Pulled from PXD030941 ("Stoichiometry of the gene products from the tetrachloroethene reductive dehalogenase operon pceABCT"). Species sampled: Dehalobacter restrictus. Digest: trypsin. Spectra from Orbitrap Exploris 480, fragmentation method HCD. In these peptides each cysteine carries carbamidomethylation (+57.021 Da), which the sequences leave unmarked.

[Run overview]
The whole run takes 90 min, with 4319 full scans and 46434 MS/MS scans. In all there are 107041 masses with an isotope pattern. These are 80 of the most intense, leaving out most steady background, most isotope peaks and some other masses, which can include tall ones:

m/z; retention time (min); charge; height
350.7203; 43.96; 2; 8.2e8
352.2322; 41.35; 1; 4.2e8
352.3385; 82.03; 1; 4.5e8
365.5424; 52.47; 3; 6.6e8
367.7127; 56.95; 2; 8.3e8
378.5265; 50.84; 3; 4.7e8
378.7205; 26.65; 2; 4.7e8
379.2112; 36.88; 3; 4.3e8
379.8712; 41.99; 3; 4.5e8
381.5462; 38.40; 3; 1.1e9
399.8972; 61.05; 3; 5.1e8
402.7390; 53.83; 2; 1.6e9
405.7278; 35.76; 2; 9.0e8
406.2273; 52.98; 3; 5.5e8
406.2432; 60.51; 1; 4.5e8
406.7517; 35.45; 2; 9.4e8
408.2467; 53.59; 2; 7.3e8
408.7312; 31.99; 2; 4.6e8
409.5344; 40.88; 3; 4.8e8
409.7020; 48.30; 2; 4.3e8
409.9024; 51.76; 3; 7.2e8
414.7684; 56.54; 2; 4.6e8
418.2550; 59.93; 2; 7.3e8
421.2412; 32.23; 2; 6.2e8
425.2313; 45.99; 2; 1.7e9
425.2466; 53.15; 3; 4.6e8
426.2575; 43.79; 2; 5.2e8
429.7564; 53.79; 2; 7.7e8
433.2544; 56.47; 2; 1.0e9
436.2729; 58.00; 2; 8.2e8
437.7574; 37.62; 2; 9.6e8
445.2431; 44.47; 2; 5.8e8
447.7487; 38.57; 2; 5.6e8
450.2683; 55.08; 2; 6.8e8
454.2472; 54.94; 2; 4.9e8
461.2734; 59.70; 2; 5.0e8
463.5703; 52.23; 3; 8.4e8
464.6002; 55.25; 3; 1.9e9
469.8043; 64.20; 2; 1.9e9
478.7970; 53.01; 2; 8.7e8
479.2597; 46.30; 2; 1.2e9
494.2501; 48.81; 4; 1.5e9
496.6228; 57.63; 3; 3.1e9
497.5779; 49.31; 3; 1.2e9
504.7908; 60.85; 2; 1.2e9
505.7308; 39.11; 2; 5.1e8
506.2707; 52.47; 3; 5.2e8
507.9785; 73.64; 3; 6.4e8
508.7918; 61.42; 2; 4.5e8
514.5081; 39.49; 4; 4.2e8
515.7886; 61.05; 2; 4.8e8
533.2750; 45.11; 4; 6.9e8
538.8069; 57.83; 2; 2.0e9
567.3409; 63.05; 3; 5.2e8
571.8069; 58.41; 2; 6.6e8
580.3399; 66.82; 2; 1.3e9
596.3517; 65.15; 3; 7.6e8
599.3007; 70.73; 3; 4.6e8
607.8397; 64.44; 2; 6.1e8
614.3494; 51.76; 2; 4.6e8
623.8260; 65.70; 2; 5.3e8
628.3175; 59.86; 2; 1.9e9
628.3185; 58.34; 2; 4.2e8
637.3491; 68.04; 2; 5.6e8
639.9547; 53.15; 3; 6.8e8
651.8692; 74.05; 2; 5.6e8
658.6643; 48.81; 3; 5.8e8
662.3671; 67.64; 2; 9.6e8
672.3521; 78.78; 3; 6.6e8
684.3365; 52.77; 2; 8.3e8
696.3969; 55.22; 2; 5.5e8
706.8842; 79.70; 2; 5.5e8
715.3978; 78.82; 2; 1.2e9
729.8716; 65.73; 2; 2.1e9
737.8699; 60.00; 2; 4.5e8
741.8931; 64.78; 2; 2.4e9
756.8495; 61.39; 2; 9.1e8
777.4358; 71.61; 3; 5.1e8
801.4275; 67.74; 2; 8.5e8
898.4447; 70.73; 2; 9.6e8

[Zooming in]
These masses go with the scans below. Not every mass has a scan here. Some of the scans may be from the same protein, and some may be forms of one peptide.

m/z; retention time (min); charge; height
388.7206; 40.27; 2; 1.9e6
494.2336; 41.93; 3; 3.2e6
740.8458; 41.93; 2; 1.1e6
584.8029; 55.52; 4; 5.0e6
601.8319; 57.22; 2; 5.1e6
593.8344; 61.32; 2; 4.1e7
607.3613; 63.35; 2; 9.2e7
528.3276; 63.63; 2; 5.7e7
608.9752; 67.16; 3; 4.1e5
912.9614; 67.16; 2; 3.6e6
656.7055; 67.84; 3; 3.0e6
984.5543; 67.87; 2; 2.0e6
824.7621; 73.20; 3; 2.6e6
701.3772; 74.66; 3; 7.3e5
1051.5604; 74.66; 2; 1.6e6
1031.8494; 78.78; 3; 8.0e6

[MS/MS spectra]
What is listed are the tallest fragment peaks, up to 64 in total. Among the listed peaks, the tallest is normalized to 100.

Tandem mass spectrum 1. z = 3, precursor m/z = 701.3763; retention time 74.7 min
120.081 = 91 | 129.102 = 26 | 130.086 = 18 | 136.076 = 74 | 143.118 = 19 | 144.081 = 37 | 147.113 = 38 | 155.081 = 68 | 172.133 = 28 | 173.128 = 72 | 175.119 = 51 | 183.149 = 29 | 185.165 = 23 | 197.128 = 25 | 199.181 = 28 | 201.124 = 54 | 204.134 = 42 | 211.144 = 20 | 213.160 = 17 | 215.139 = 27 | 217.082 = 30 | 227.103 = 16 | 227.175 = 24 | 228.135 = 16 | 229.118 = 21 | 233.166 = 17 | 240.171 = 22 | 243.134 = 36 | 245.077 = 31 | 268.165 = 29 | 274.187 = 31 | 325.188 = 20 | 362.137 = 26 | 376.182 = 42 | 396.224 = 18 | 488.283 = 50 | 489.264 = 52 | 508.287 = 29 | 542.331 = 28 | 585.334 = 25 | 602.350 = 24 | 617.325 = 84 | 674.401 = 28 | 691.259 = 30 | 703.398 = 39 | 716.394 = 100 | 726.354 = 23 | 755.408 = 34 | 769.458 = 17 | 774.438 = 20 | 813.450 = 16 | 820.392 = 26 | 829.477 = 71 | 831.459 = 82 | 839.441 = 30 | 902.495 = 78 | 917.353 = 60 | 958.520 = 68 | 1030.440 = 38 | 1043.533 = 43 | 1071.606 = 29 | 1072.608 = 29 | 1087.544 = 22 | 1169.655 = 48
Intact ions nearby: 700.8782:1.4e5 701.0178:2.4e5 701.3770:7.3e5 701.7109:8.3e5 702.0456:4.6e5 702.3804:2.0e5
Annotated peaks: y1 = 147.113, y2 = 204.134, y4 = 376.182, y5 = 489.264, y6 = 602.350, y7 = 703.398, y8 = 774.438, y9 = 831.459, y10 = 902.495, y11(2+) = 508.287, y12 = 1072.608, y13 = 1169.655, y13(2+) = 585.334, b2 = 201.124, b8 = 820.392, b11 = 1087.544, y1-H2O = 129.102, y1-NH3 = 130.086, y9-H2O = 813.450, a2 = 173.128, internal-GLP = 268.165, internal-GLPG = 325.188, internal-PGIAG = 396.224, imm Y = 136.076
Potential peptides:
1. SLGDYLNGLPGIAGATILGDGK, probability 0.99

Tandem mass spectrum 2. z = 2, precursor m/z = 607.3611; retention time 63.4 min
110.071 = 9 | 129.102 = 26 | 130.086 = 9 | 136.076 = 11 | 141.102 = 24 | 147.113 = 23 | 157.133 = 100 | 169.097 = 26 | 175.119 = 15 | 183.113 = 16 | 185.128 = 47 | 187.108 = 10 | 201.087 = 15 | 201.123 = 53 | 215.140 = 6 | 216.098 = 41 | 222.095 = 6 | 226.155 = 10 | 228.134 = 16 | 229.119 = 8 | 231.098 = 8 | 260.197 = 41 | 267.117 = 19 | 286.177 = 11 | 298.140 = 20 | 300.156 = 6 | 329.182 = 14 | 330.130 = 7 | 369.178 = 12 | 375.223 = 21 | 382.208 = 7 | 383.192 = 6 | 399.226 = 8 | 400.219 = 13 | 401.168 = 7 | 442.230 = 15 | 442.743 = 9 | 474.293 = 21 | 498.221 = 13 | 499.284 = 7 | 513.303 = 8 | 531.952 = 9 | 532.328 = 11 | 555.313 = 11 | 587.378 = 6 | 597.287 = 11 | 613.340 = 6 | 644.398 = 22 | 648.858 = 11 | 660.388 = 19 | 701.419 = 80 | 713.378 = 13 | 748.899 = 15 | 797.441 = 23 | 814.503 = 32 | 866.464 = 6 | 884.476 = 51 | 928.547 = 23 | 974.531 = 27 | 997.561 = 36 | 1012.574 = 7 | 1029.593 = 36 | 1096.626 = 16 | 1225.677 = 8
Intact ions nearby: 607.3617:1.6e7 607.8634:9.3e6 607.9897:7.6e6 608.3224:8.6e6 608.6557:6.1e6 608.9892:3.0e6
Annotated peaks: y1 = 147.113, y2 = 260.197, y3 = 375.223, y4 = 474.293, y5 = 587.378, y6 = 644.398, y7 = 701.419, y8 = 814.503, y9 = 928.547, y10 = 1029.593, b2 = 185.128, b3 = 286.177, b4 = 400.219, b5 = 513.303, y1-H2O = 129.102, y1-NH3 = 130.086, y10-NH3 = 1012.574, b4-H2O = 382.208, b4-NH3 = 383.192, a2 = 157.133, internal-DI-CO = 201.123, internal-IT = 215.140, internal-TN = 216.098, internal-NL = 228.134, internal-DI = 229.119, internal-ITN = 329.182
Potential peptides:
1. AITNLGGIVDIK, probability 0.99

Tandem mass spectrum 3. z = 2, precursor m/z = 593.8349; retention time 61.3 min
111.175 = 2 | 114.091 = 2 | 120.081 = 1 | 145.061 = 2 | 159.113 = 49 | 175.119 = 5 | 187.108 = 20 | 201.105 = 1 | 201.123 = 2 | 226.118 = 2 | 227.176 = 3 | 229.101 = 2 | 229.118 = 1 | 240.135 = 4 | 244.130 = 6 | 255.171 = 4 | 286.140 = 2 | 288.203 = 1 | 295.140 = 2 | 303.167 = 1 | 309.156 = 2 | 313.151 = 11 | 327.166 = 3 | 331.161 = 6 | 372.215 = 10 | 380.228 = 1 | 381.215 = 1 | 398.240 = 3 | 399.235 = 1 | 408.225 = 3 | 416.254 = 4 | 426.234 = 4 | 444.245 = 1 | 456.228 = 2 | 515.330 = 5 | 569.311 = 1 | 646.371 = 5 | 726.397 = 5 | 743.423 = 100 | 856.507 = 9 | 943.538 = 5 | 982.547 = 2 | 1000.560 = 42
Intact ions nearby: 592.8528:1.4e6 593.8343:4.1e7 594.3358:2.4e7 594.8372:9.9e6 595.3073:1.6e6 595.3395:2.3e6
Annotated peaks: y1 = 175.119, y2 = 288.203, y4 = 515.330, y5 = 646.371, y6 = 743.423, y6(2+) = 372.215, y7 = 856.507, y8 = 943.538, y9 = 1000.560, b2 = 187.108, b3 = 244.130, b4 = 331.161, b5 = 444.245, y3-NH3 = 399.235, y6-NH3 = 726.397, y9-H2O = 982.547, b3-H2O = 226.118, b4-H2O = 313.151, b5-H2O = 426.234, a2 = 159.113, a4 = 303.167, internal-GS = 145.061, internal-PM-CO = 201.105, internal-SL = 201.123, internal-PM = 229.101, internal-PMVQ = 456.228, internal-PMVQL = 569.311
Potential peptides:
1. SVGSLPMVQLR, probability 0.99

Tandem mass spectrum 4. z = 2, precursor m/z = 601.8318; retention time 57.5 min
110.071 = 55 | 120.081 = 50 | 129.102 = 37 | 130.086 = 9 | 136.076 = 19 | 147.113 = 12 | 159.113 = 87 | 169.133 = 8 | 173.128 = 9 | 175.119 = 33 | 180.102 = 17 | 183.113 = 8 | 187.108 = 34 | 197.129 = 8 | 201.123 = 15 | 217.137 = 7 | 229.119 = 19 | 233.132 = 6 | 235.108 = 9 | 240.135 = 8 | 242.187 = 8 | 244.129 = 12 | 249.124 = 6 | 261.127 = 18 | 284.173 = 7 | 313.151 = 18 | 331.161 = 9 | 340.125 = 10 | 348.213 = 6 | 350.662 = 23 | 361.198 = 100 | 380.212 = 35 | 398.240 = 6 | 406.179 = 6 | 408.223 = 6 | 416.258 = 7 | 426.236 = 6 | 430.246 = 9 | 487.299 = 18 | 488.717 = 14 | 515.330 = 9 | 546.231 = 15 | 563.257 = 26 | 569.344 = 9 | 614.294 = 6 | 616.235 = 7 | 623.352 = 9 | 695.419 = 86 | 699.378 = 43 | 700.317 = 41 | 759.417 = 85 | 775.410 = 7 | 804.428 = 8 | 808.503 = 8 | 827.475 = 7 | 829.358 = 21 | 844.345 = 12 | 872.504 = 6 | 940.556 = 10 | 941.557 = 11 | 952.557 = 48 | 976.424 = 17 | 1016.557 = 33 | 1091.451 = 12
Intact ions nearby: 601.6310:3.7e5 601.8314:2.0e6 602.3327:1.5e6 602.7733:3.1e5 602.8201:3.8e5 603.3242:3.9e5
Against scan 3, this peptide measures about 15.99 Da heavier. The peaks in common include that scan's b2, b3, b4, y1 and y4. Shifted by that mass, divided by the ion's charge: scan 3's y6 to 759.417, y6(2+) to 380.212, y7 to 872.504, y9 to 1016.557.
Annotated peaks: y1 = 175.119, y3 = 416.258, y4 = 515.330, y6 = 759.417, y6(2+) = 380.212, y7 = 872.504, y9 = 1016.557, b2 = 187.108, b3 = 244.129, b4 = 331.161, y6-CH4SO = 695.419, y6-CH4SO(2+) = 348.213, y7-CH4SO = 808.503, y9-CH4SO = 952.557, b4-H2O = 313.151, b5-H2O = 426.236, a2 = 159.113
Potential peptides:
1. SVGSLPM[+15.9949]VQLR, probability 0.99

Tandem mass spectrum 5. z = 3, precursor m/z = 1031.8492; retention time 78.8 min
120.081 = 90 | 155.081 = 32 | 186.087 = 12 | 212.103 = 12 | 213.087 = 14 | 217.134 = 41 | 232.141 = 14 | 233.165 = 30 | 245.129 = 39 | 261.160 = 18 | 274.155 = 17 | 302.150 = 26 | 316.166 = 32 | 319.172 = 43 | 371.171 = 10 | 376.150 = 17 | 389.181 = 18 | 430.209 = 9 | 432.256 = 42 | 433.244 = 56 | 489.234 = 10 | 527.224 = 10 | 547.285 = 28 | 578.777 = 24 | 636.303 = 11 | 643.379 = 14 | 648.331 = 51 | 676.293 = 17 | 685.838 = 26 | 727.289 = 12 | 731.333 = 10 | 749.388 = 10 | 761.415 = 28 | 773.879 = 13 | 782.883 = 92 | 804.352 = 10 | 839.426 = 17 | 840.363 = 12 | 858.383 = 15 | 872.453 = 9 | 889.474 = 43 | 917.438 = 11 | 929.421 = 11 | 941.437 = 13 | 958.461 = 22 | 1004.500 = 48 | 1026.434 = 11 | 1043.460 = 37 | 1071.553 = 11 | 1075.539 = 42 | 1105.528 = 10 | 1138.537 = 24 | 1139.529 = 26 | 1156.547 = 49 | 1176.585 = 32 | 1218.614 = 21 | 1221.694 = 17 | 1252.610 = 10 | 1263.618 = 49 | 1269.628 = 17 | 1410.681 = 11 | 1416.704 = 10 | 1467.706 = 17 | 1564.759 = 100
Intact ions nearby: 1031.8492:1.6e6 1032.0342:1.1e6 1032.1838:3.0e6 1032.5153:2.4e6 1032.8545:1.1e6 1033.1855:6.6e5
Annotated peaks: y2 = 232.141, y3 = 319.172, y4 = 432.256, y5 = 547.285, y6 = 648.331, y7 = 761.415, y8 = 889.474, y9 = 1004.500, y10 = 1075.539, y11 = 1176.585, y12 = 1263.618, y13 = 1410.681, y14 = 1467.706, y15 = 1564.759, y15(2+) = 782.883, y16(2+) = 839.426, b8 = 858.383, b9 = 929.421, b10 = 1043.460, b11 = 1156.547, b12 = 1269.628, b13 = 1416.704, y8-NH3 = 872.453, y15-H2O(2+) = 773.879, b7-H2O = 727.289, b10-NH3 = 1026.434, b11-H2O = 1138.537, b11-NH3 = 1139.529, b12-NH3 = 1252.610, internal-PG = 155.081, internal-AN = 186.087, internal-IF-CO = 233.165, internal-IF = 261.160, internal-PGF = 302.150, internal-PGFS = 389.181, imm F = 120.081
Potential peptides:
1. EGLSENDIANLIFLPGFSTADQITDISGR, probability 0.99

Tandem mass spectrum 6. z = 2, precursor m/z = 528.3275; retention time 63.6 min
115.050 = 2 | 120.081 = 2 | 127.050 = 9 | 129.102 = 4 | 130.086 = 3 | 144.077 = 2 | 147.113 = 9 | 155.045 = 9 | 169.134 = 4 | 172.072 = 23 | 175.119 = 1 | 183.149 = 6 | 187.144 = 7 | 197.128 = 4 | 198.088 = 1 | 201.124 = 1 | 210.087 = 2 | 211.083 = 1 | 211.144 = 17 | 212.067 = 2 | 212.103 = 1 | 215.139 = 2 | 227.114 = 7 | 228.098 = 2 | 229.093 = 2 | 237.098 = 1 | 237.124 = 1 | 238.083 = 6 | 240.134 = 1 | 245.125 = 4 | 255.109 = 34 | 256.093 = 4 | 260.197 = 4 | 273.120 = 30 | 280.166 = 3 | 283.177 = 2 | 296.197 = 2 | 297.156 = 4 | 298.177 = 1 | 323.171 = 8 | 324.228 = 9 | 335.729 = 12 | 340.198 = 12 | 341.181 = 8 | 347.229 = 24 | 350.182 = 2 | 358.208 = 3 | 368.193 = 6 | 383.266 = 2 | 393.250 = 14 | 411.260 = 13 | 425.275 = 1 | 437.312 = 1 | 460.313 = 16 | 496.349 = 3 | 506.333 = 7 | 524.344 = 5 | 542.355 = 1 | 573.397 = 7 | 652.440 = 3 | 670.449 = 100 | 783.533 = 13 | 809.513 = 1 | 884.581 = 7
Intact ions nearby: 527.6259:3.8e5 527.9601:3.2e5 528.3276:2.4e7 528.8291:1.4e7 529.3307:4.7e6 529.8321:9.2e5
Annotated peaks: y1 = 147.113, y2 = 260.197, y3 = 347.229, y4 = 460.313, y5 = 573.397, y6 = 670.449, y6(2+) = 335.729, y7 = 783.533, y8 = 884.581, b2 = 172.072, b3 = 273.120, y1-H2O = 129.102, y1-NH3 = 130.086, y6-H2O = 652.440, y7-H2O(2+) = 383.266, b2-NH3 = 155.045, b3-H2O = 255.109, b3-NH3 = 256.093, b4-H2O = 368.193, a2 = 144.077, a3 = 245.125, internal-LP-CO = 183.149, internal-TL-CO = 187.144, internal-TL-H2O = 197.128, internal-IS = 201.124, internal-LP = 211.144, internal-TL = 215.139, internal-LPL = 324.228, internal-PLIS = 411.260, internal-TLPL = 425.275, internal-LPLI = 437.312, internal-PLISL = 524.344
Potential peptides:
1. GNTLPLISLK, probability 0.99

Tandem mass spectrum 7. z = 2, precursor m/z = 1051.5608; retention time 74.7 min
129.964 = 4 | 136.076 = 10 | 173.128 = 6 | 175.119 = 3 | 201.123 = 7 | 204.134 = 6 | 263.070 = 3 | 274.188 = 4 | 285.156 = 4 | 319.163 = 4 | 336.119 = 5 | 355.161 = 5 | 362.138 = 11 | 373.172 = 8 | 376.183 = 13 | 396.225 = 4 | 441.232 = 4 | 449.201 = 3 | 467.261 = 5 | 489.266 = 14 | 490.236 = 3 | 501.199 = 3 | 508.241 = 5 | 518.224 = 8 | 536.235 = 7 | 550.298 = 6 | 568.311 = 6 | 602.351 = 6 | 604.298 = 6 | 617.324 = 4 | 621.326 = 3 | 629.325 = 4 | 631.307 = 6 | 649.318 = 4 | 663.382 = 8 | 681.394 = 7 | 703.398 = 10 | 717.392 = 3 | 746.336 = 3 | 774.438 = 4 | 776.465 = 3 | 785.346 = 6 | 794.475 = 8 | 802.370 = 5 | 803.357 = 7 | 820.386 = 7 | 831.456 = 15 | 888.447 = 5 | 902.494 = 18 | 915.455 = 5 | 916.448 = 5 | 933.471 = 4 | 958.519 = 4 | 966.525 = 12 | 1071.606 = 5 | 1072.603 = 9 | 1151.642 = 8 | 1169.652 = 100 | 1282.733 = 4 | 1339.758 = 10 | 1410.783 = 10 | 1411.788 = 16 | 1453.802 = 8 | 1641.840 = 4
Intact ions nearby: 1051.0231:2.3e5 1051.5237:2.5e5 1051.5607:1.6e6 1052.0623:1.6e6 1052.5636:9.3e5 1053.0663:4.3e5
Same neutral mass as scan 1, in a different charge state and at about the same time. The peaks in common include that scan's y5, y6, y7, y8, y9, y10, y12 and y13.
Annotated peaks: y2 = 204.134, y3 = 319.163, y4 = 376.183, y5 = 489.266, y6 = 602.351, y7 = 703.398, y8 = 774.438, y9 = 831.456, y10 = 902.494, y12 = 1072.603, y13 = 1169.652, y14 = 1282.733, y15 = 1339.758, y16 = 1453.802, b2 = 201.123, b4 = 373.172, b5 = 536.235, b6 = 649.318, b8 = 820.386, b9 = 933.471, y13-H2O = 1151.642, b4-H2O = 355.161, b5-H2O = 518.224, b6-H2O = 631.307, b7-NH3 = 746.336, b8-H2O = 802.370, b8-NH3 = 803.357, b9-H2O = 915.455, b9-NH3 = 916.448, a2 = 173.128, a5 = 508.241, a6 = 621.326, internal-LNG = 285.156, internal-GDY = 336.119, internal-PGIAG = 396.225, internal-LGDY = 449.201, internal-PGIAGA = 467.261, imm Y = 136.076
Potential peptides:
1. SLGDYLNGLPGIAGATILGDGK, probability 0.99

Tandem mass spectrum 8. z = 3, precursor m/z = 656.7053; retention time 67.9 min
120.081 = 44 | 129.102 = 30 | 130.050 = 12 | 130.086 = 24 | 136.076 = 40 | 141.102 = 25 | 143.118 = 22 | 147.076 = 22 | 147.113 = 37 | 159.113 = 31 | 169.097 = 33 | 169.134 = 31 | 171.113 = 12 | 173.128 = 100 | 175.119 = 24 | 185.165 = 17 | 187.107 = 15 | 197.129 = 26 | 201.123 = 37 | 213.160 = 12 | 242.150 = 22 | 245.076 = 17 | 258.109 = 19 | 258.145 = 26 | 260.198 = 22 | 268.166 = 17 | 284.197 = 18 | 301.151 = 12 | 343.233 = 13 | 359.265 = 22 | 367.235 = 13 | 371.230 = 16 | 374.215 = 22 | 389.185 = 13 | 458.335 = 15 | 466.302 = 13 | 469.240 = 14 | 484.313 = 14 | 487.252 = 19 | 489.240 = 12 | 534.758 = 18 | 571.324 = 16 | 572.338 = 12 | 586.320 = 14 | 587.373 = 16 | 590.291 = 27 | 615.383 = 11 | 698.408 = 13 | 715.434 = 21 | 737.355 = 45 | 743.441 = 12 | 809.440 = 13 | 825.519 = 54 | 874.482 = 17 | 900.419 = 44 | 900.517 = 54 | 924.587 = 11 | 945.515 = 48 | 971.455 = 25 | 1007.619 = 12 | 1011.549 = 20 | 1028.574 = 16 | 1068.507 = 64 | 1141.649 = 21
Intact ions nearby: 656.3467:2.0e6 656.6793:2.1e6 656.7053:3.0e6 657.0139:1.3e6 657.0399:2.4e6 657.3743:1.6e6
Annotated peaks: y1 = 147.113, y2 = 260.198, y3 = 359.265, y4 = 458.335, y5 = 587.373, y6 = 715.434, y8 = 900.517, y9 = 1028.574, y10 = 1141.649, b2 = 201.123, b3 = 258.145, b4 = 371.230, b5 = 484.313, b7 = 698.408, y1-H2O = 129.102, y1-NH3 = 130.086, y9-NH3 = 1011.549, b5-H2O = 466.302, b8-H2O = 809.440, a2 = 173.128, a4 = 343.233, internal-GLI = 284.197
Potential peptides:
1. TVGLIVDELQGQQEVVIK, probability 0.99
Likely co-fragmented peptide: GIPVAMQVLEVR [z=2] - b2 = 171.113, y1 = 175.119, b3 = 268.166, b4 = 367.235, y5 = 615.383, y6 = 743.441, y7 = 874.482, y8 = 945.515

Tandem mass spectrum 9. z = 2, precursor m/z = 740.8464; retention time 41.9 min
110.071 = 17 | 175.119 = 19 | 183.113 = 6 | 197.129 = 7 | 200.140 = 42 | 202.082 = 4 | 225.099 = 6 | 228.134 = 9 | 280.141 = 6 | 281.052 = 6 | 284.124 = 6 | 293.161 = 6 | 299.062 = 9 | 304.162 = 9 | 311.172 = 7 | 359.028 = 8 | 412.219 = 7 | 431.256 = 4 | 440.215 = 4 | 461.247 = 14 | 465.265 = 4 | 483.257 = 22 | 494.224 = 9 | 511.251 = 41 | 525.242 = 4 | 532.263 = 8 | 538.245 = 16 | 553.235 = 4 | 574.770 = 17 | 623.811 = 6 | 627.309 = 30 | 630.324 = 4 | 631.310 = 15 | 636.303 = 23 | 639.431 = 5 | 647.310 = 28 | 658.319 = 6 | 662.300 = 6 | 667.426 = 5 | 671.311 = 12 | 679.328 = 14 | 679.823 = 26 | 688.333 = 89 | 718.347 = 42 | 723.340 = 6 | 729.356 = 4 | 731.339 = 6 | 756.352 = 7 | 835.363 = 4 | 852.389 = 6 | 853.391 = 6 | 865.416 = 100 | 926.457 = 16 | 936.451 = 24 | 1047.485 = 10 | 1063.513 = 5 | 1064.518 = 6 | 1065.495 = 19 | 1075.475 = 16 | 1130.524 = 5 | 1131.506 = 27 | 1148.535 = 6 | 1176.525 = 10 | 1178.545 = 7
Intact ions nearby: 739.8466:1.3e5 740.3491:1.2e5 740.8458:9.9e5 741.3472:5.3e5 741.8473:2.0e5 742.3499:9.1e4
Annotated peaks: y1 = 175.119, y2 = 304.162, y5 = 627.309, y6 = 756.352, y8 = 926.457, y9 = 1063.513, y9(2+) = 532.263, y10 = 1178.545, b2 = 202.082, b5 = 553.235, b7 = 723.340, b8 = 852.389, b3-NH3 = 284.124, b8-NH3 = 835.363, a5 = 525.242, parent-NH3(2+) = 731.339, imm H = 110.071, b8 M+1 = 853.391, y9 M+1 = 1064.518
Potential peptides:
1. NSVDHGIEPPEER via the M+2 peak, probability 0.90

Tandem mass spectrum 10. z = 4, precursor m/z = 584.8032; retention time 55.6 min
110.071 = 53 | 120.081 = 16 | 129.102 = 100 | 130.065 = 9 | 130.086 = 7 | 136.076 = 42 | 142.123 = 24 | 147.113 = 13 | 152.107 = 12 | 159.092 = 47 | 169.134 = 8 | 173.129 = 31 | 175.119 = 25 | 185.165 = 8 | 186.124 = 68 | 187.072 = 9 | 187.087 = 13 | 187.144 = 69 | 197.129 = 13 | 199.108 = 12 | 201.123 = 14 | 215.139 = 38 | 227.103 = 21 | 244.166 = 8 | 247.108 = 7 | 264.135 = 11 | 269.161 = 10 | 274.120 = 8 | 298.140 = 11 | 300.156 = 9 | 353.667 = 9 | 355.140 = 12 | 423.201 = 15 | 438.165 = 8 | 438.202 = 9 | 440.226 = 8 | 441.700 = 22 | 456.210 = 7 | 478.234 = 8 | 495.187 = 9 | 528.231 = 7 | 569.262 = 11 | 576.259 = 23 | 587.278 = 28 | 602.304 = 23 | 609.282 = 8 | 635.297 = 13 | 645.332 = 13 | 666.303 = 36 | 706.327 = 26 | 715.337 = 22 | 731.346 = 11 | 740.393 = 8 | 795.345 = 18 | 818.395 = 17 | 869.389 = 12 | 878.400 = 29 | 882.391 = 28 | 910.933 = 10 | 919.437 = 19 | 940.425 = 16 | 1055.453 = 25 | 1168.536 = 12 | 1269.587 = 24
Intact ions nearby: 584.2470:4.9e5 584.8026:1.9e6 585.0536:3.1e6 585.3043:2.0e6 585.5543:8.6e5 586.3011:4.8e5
Annotated peaks: y2 = 269.161, y4 = 440.226, y6 = 706.327, y6(2+) = 353.667, y7 = 869.389, y8 = 940.425, y9 = 1055.453, y9(2+) = 528.231, y10 = 1168.536, y11 = 1269.587, y11(2+) = 635.297, y17(2+) = 919.437, b2 = 215.139, y4-NH3 = 423.201, y10-NH3(2+) = 576.259, y17-NH3(2+) = 910.933, b2-H2O = 197.129, a2 = 187.144, internal-PEA = 298.140, internal-LDA = 300.156, internal-PEAGT = 456.210, imm H = 110.071, imm Y = 136.076
Potential peptides:
1. LTVGKPEAGTITLDAYHEGNHI, probability 0.99

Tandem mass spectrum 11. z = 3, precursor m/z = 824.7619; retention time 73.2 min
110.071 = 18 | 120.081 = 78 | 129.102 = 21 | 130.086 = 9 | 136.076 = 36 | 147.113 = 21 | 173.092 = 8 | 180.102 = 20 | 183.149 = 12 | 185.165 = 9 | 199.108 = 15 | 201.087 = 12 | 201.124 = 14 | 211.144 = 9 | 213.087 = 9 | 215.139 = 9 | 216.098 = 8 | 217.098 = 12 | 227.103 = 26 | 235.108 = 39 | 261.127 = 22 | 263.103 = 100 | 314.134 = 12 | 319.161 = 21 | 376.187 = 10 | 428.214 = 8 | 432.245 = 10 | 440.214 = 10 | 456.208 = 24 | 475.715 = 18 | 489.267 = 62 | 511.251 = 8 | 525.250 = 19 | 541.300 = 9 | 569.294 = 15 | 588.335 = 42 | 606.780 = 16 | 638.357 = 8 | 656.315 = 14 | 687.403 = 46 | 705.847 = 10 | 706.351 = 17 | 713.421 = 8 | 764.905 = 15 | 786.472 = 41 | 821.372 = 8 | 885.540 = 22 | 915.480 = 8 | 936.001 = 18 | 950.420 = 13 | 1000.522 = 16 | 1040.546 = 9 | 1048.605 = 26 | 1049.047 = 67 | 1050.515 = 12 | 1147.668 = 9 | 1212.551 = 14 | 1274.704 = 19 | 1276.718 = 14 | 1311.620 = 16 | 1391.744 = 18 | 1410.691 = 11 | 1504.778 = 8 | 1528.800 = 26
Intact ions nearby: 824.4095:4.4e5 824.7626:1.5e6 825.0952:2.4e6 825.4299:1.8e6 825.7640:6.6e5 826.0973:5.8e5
Annotated peaks: y1 = 147.113, y3 = 319.161, y4 = 432.245, y5 = 489.267, y6 = 588.335, y7 = 687.403, y8 = 786.472, y9 = 885.540, y10 = 1048.605, y11 = 1147.668, y12 = 1276.718, y13 = 1391.744, y14 = 1528.800, y14(2+) = 764.905, y18(2+) = 936.001, y19(2+) = 1000.522, y20(2+) = 1049.047, b2 = 263.103, b3 = 376.187, y1-H2O = 129.102, y1-NH3 = 130.086, a2 = 235.108, internal-LP-CO = 183.149, internal-PE-CO = 199.108, internal-LP = 211.144, internal-PE = 227.103, internal-PES = 314.134, internal-PESAA = 456.208, internal-PESAAI = 569.294, imm H = 110.071, imm F = 120.081, imm Y = 136.076
Potential peptides:
1. FDLPESAAIHDEVYVVVVGLGDK, probability 0.99

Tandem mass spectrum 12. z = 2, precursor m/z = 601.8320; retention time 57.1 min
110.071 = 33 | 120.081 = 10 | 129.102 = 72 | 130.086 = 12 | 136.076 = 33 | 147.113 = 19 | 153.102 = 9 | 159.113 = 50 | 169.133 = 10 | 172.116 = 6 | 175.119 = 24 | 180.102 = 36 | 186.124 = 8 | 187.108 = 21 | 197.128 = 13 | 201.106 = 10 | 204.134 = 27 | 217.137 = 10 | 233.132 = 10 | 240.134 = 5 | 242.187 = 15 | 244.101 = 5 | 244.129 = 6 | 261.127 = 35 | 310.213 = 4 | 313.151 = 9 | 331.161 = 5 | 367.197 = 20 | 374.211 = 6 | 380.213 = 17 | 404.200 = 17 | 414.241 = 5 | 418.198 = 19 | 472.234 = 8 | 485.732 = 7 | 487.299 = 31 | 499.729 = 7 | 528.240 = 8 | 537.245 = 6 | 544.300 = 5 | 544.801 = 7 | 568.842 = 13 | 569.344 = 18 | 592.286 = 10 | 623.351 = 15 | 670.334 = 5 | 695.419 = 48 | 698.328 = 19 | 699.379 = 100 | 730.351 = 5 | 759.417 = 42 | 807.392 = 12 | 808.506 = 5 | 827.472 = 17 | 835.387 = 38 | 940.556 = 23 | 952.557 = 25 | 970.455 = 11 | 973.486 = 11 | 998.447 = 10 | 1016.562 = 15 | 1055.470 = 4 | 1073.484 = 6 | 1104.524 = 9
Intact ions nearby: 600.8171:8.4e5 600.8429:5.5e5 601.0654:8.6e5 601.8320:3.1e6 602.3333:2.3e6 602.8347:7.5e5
The same precursor as scan 4 and at about the same time. Recurring here: scan 4's b2, b3, b4, y1, y6, y6(2+) and y9.
Annotated peaks: y1 = 175.119, y6 = 759.417, y6(2+) = 380.213, y9 = 1016.562, b2 = 187.108, b3 = 244.129, b4 = 331.161, y6-CH4SO = 695.419, y7-CH4SO = 808.506, y9-CH4SO = 952.557, b4-H2O = 313.151, a2 = 159.113
Potential peptides:
1. SVGSLPM[+15.9949]VQLR, probability 0.99

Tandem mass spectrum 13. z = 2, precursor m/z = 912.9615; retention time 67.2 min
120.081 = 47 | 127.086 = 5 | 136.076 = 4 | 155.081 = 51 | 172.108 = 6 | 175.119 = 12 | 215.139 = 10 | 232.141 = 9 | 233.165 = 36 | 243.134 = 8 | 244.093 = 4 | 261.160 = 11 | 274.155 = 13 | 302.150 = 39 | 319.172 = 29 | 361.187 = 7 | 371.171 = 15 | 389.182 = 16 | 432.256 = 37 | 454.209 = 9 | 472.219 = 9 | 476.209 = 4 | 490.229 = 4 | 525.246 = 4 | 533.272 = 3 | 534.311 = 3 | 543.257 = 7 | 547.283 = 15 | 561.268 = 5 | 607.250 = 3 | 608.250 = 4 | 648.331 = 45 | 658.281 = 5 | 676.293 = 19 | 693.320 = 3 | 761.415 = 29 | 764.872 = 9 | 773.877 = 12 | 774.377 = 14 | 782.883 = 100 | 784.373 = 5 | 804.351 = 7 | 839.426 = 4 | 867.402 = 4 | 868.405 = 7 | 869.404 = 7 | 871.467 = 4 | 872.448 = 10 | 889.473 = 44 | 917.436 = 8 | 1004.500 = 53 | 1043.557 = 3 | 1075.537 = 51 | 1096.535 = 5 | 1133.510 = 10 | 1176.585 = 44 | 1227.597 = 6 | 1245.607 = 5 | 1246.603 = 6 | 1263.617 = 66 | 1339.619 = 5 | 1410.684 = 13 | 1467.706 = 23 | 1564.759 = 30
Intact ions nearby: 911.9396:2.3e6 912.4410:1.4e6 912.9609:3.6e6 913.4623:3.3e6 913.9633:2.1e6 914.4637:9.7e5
Against scan 5, this peptide measures about 1268.62 Da lighter. Recurring here: scan 5's y10, y11, y12, y13, y14, y15, y15(2+) and y16(2+).
Annotated peaks: y1 = 175.119, y2 = 232.141, y3 = 319.172, y4 = 432.256, y5 = 547.283, y6 = 648.331, y7 = 761.415, y8 = 889.473, y9 = 1004.500, y10 = 1075.537, y11 = 1176.585, y12 = 1263.617, y13 = 1410.684, y14 = 1467.706, y15 = 1564.759, y15(2+) = 782.883, y16(2+) = 839.426, b2 = 261.160, y8-H2O = 871.467, y8-NH3 = 872.448, y12-H2O = 1245.607, y15-H2O(2+) = 773.877, y15-NH3(2+) = 774.377, a2 = 233.165, internal-PG-CO = 127.086, internal-PG = 155.081, internal-IT = 215.139, internal-DQ = 244.093, internal-PGF = 302.150, internal-PGFS = 389.182, internal-PGFST = 490.229, internal-PGFSTA = 561.268, imm F = 120.081, y12-H2O M+1 = 1246.603
Potential peptides:
1. FLPGFSTADQITDISGR, probability 0.99

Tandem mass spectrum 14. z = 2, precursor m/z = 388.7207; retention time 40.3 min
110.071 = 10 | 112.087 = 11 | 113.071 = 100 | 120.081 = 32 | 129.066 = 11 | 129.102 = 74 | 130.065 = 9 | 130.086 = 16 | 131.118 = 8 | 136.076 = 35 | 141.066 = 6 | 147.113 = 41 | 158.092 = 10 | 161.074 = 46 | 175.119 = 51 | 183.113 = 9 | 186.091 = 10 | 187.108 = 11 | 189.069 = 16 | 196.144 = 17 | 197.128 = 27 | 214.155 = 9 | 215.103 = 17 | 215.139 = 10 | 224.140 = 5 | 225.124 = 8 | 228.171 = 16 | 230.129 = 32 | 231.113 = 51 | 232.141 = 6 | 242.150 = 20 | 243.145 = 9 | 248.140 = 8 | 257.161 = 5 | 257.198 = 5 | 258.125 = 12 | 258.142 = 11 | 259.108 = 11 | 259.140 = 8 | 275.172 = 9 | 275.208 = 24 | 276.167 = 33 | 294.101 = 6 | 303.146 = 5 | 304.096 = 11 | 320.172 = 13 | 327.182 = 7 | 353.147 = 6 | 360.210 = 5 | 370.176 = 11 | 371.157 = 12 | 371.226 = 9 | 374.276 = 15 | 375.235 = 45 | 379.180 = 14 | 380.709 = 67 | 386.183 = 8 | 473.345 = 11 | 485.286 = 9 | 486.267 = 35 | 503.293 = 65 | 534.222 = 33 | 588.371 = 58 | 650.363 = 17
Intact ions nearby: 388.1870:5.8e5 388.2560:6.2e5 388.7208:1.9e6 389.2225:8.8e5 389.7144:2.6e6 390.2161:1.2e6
Annotated peaks: y1 = 147.113, y2 = 275.208, y3 = 374.276, y4 = 473.345, y5 = 588.371, y6(2+) = 360.210, b2 = 189.069, b3 = 304.096, y1-H2O = 129.102, y1-NH3 = 130.086, y2-H2O = 257.198, a2 = 161.074
Potential peptides:
1. GMDVVKK, probability 0.99

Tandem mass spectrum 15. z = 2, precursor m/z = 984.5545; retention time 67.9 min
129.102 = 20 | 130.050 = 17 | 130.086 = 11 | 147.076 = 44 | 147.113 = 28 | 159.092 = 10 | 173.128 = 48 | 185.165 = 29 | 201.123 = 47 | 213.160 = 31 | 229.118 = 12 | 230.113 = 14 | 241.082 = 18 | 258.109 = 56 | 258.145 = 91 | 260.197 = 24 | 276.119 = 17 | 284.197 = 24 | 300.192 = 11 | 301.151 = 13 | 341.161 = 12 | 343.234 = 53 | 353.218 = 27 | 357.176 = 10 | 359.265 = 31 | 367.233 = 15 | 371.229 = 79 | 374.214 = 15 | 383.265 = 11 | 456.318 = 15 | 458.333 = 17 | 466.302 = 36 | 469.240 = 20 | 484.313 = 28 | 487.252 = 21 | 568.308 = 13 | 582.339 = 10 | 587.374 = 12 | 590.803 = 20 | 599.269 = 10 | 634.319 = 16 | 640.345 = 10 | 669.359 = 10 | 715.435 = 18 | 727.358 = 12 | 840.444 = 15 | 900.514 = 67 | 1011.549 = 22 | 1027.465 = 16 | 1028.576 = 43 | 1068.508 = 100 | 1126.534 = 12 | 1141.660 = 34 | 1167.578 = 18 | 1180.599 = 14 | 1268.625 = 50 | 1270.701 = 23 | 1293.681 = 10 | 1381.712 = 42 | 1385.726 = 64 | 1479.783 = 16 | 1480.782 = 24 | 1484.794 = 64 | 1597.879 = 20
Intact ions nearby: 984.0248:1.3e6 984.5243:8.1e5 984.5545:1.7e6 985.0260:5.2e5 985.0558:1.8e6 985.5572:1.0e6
The same neutral mass as scan 8, in a different charge state and at about the same time. The peaks in common include that scan's y2, y3, y4, y5, y6, y8, y9 and y10.
Annotated peaks: y1 = 147.113, y2 = 260.197, y3 = 359.265, y4 = 458.333, y5 = 587.374, y6 = 715.435, y8 = 900.514, y9 = 1028.576, y10 = 1141.660, y11 = 1270.701, y12 = 1385.726, y13 = 1484.794, y14 = 1597.879, b2 = 201.123, b3 = 258.145, b4 = 371.229, b5 = 484.313, y1-H2O = 129.102, y1-NH3 = 130.086, y9-NH3 = 1011.549, b4-H2O = 353.218, b5-H2O = 466.302, a2 = 173.128, a4 = 343.234, a5 = 456.318, internal-IV-CO = 185.165, internal-IV = 213.160, internal-EV = 229.118, internal-QE-CO = 230.113, internal-QE = 258.109, internal-GLI = 284.197, internal-QEV = 357.176, internal-VGLI = 383.265
Potential peptides:
1. TVGLIVDELQGQQEVVIK, probability 0.99

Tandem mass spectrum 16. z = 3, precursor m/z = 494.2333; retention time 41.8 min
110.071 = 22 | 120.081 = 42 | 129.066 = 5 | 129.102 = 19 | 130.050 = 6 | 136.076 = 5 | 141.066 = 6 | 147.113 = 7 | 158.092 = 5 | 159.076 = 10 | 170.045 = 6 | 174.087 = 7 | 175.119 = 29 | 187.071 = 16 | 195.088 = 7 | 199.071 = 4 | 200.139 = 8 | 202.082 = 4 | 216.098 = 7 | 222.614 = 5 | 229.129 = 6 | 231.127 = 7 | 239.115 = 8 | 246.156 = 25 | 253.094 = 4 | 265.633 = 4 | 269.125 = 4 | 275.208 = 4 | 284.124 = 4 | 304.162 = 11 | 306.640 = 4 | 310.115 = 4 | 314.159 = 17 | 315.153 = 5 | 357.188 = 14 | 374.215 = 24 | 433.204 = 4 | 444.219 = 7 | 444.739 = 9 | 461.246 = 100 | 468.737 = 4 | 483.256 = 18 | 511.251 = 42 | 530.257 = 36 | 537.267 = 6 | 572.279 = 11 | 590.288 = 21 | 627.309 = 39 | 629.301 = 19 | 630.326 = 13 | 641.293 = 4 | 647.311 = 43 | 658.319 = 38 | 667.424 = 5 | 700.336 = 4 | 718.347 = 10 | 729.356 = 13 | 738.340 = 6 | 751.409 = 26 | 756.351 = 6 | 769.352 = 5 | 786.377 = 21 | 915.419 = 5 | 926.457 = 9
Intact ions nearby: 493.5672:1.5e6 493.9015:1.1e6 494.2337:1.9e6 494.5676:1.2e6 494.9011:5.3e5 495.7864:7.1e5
Annotated peaks: y1 = 175.119, y2 = 304.162, y3 = 433.204, y4 = 530.257, y4(2+) = 265.633, y5 = 627.309, y5(2+) = 314.159, y6 = 756.351, y8 = 926.457, b2 = 202.082, y1-NH3 = 158.092, y6-H2O = 738.340, b3-NH3 = 284.124, a2 = 174.087, internal-DHG = 310.115, imm H = 110.071
Potential peptides:
1. NSVDHGIEPPEER via the M+2 peak, probability 0.80
2. N[+0.9840]SVDHGIEPPEER via the M+1 peak, probability 0.10

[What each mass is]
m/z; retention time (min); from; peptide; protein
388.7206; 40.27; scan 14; GMDVVKK; Chemotaxis protein CheA (A0A857DPU8)
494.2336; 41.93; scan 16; NSVDHGIEPPEER via the M+2 peak (uncertain); Chemotaxis protein CheA (A0A857DPU8)
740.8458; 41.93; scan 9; NSVDHGIEPPEER via the M+2 peak; Chemotaxis protein CheA (A0A857DPU8)
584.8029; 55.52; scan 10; LTVGKPEAGTITLDAYHEGNHI; Chemotaxis protein CheA (A0A857DPU8)
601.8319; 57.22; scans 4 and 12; SVGSLPM[+15.9949]VQLR; Chemotaxis protein CheA (A0A857DPU8)
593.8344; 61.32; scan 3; SVGSLPMVQLR; Chemotaxis protein CheA (A0A857DPU8)
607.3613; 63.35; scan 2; AITNLGGIVDIK; Chemotaxis protein CheA (A0A857DPU8)
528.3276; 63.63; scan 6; GNTLPLISLK; Chemotaxis protein CheA (A0A857DPU8)
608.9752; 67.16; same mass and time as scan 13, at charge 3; FLPGFSTADQITDISGR; Chemotaxis protein CheA (A0A857DPU8)
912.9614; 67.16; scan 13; FLPGFSTADQITDISGR; Chemotaxis protein CheA (A0A857DPU8)
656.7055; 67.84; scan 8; TVGLIVDELQGQQEVVIK; Chemotaxis protein CheA (A0A857DPU8)
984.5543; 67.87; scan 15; TVGLIVDELQGQQEVVIK; Chemotaxis protein CheA (A0A857DPU8)
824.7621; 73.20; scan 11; FDLPESAAIHDEVYVVVVGLGDK; Chemotaxis protein CheA (A0A857DPU8)
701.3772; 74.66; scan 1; SLGDYLNGLPGIAGATILGDGK; Chemotaxis protein CheA (A0A857DPU8)
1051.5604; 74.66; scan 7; SLGDYLNGLPGIAGATILGDGK; Chemotaxis protein CheA (A0A857DPU8)
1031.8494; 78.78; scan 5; EGLSENDIANLIFLPGFSTADQITDISGR; Chemotaxis protein CheA (A0A857DPU8)

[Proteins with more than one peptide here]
- Scans 1, 2, 3, 4, 5, 6, 7, 8, 9, 10, 11, 12, 13, 14, 15 and 16: 11 peptides of Chemotaxis protein CheA (GQ588_11660, A0A857DPU8). These scans cover residues 425-459, 489-517, 520-538, 590-610 and 613-675 of its 693 residues.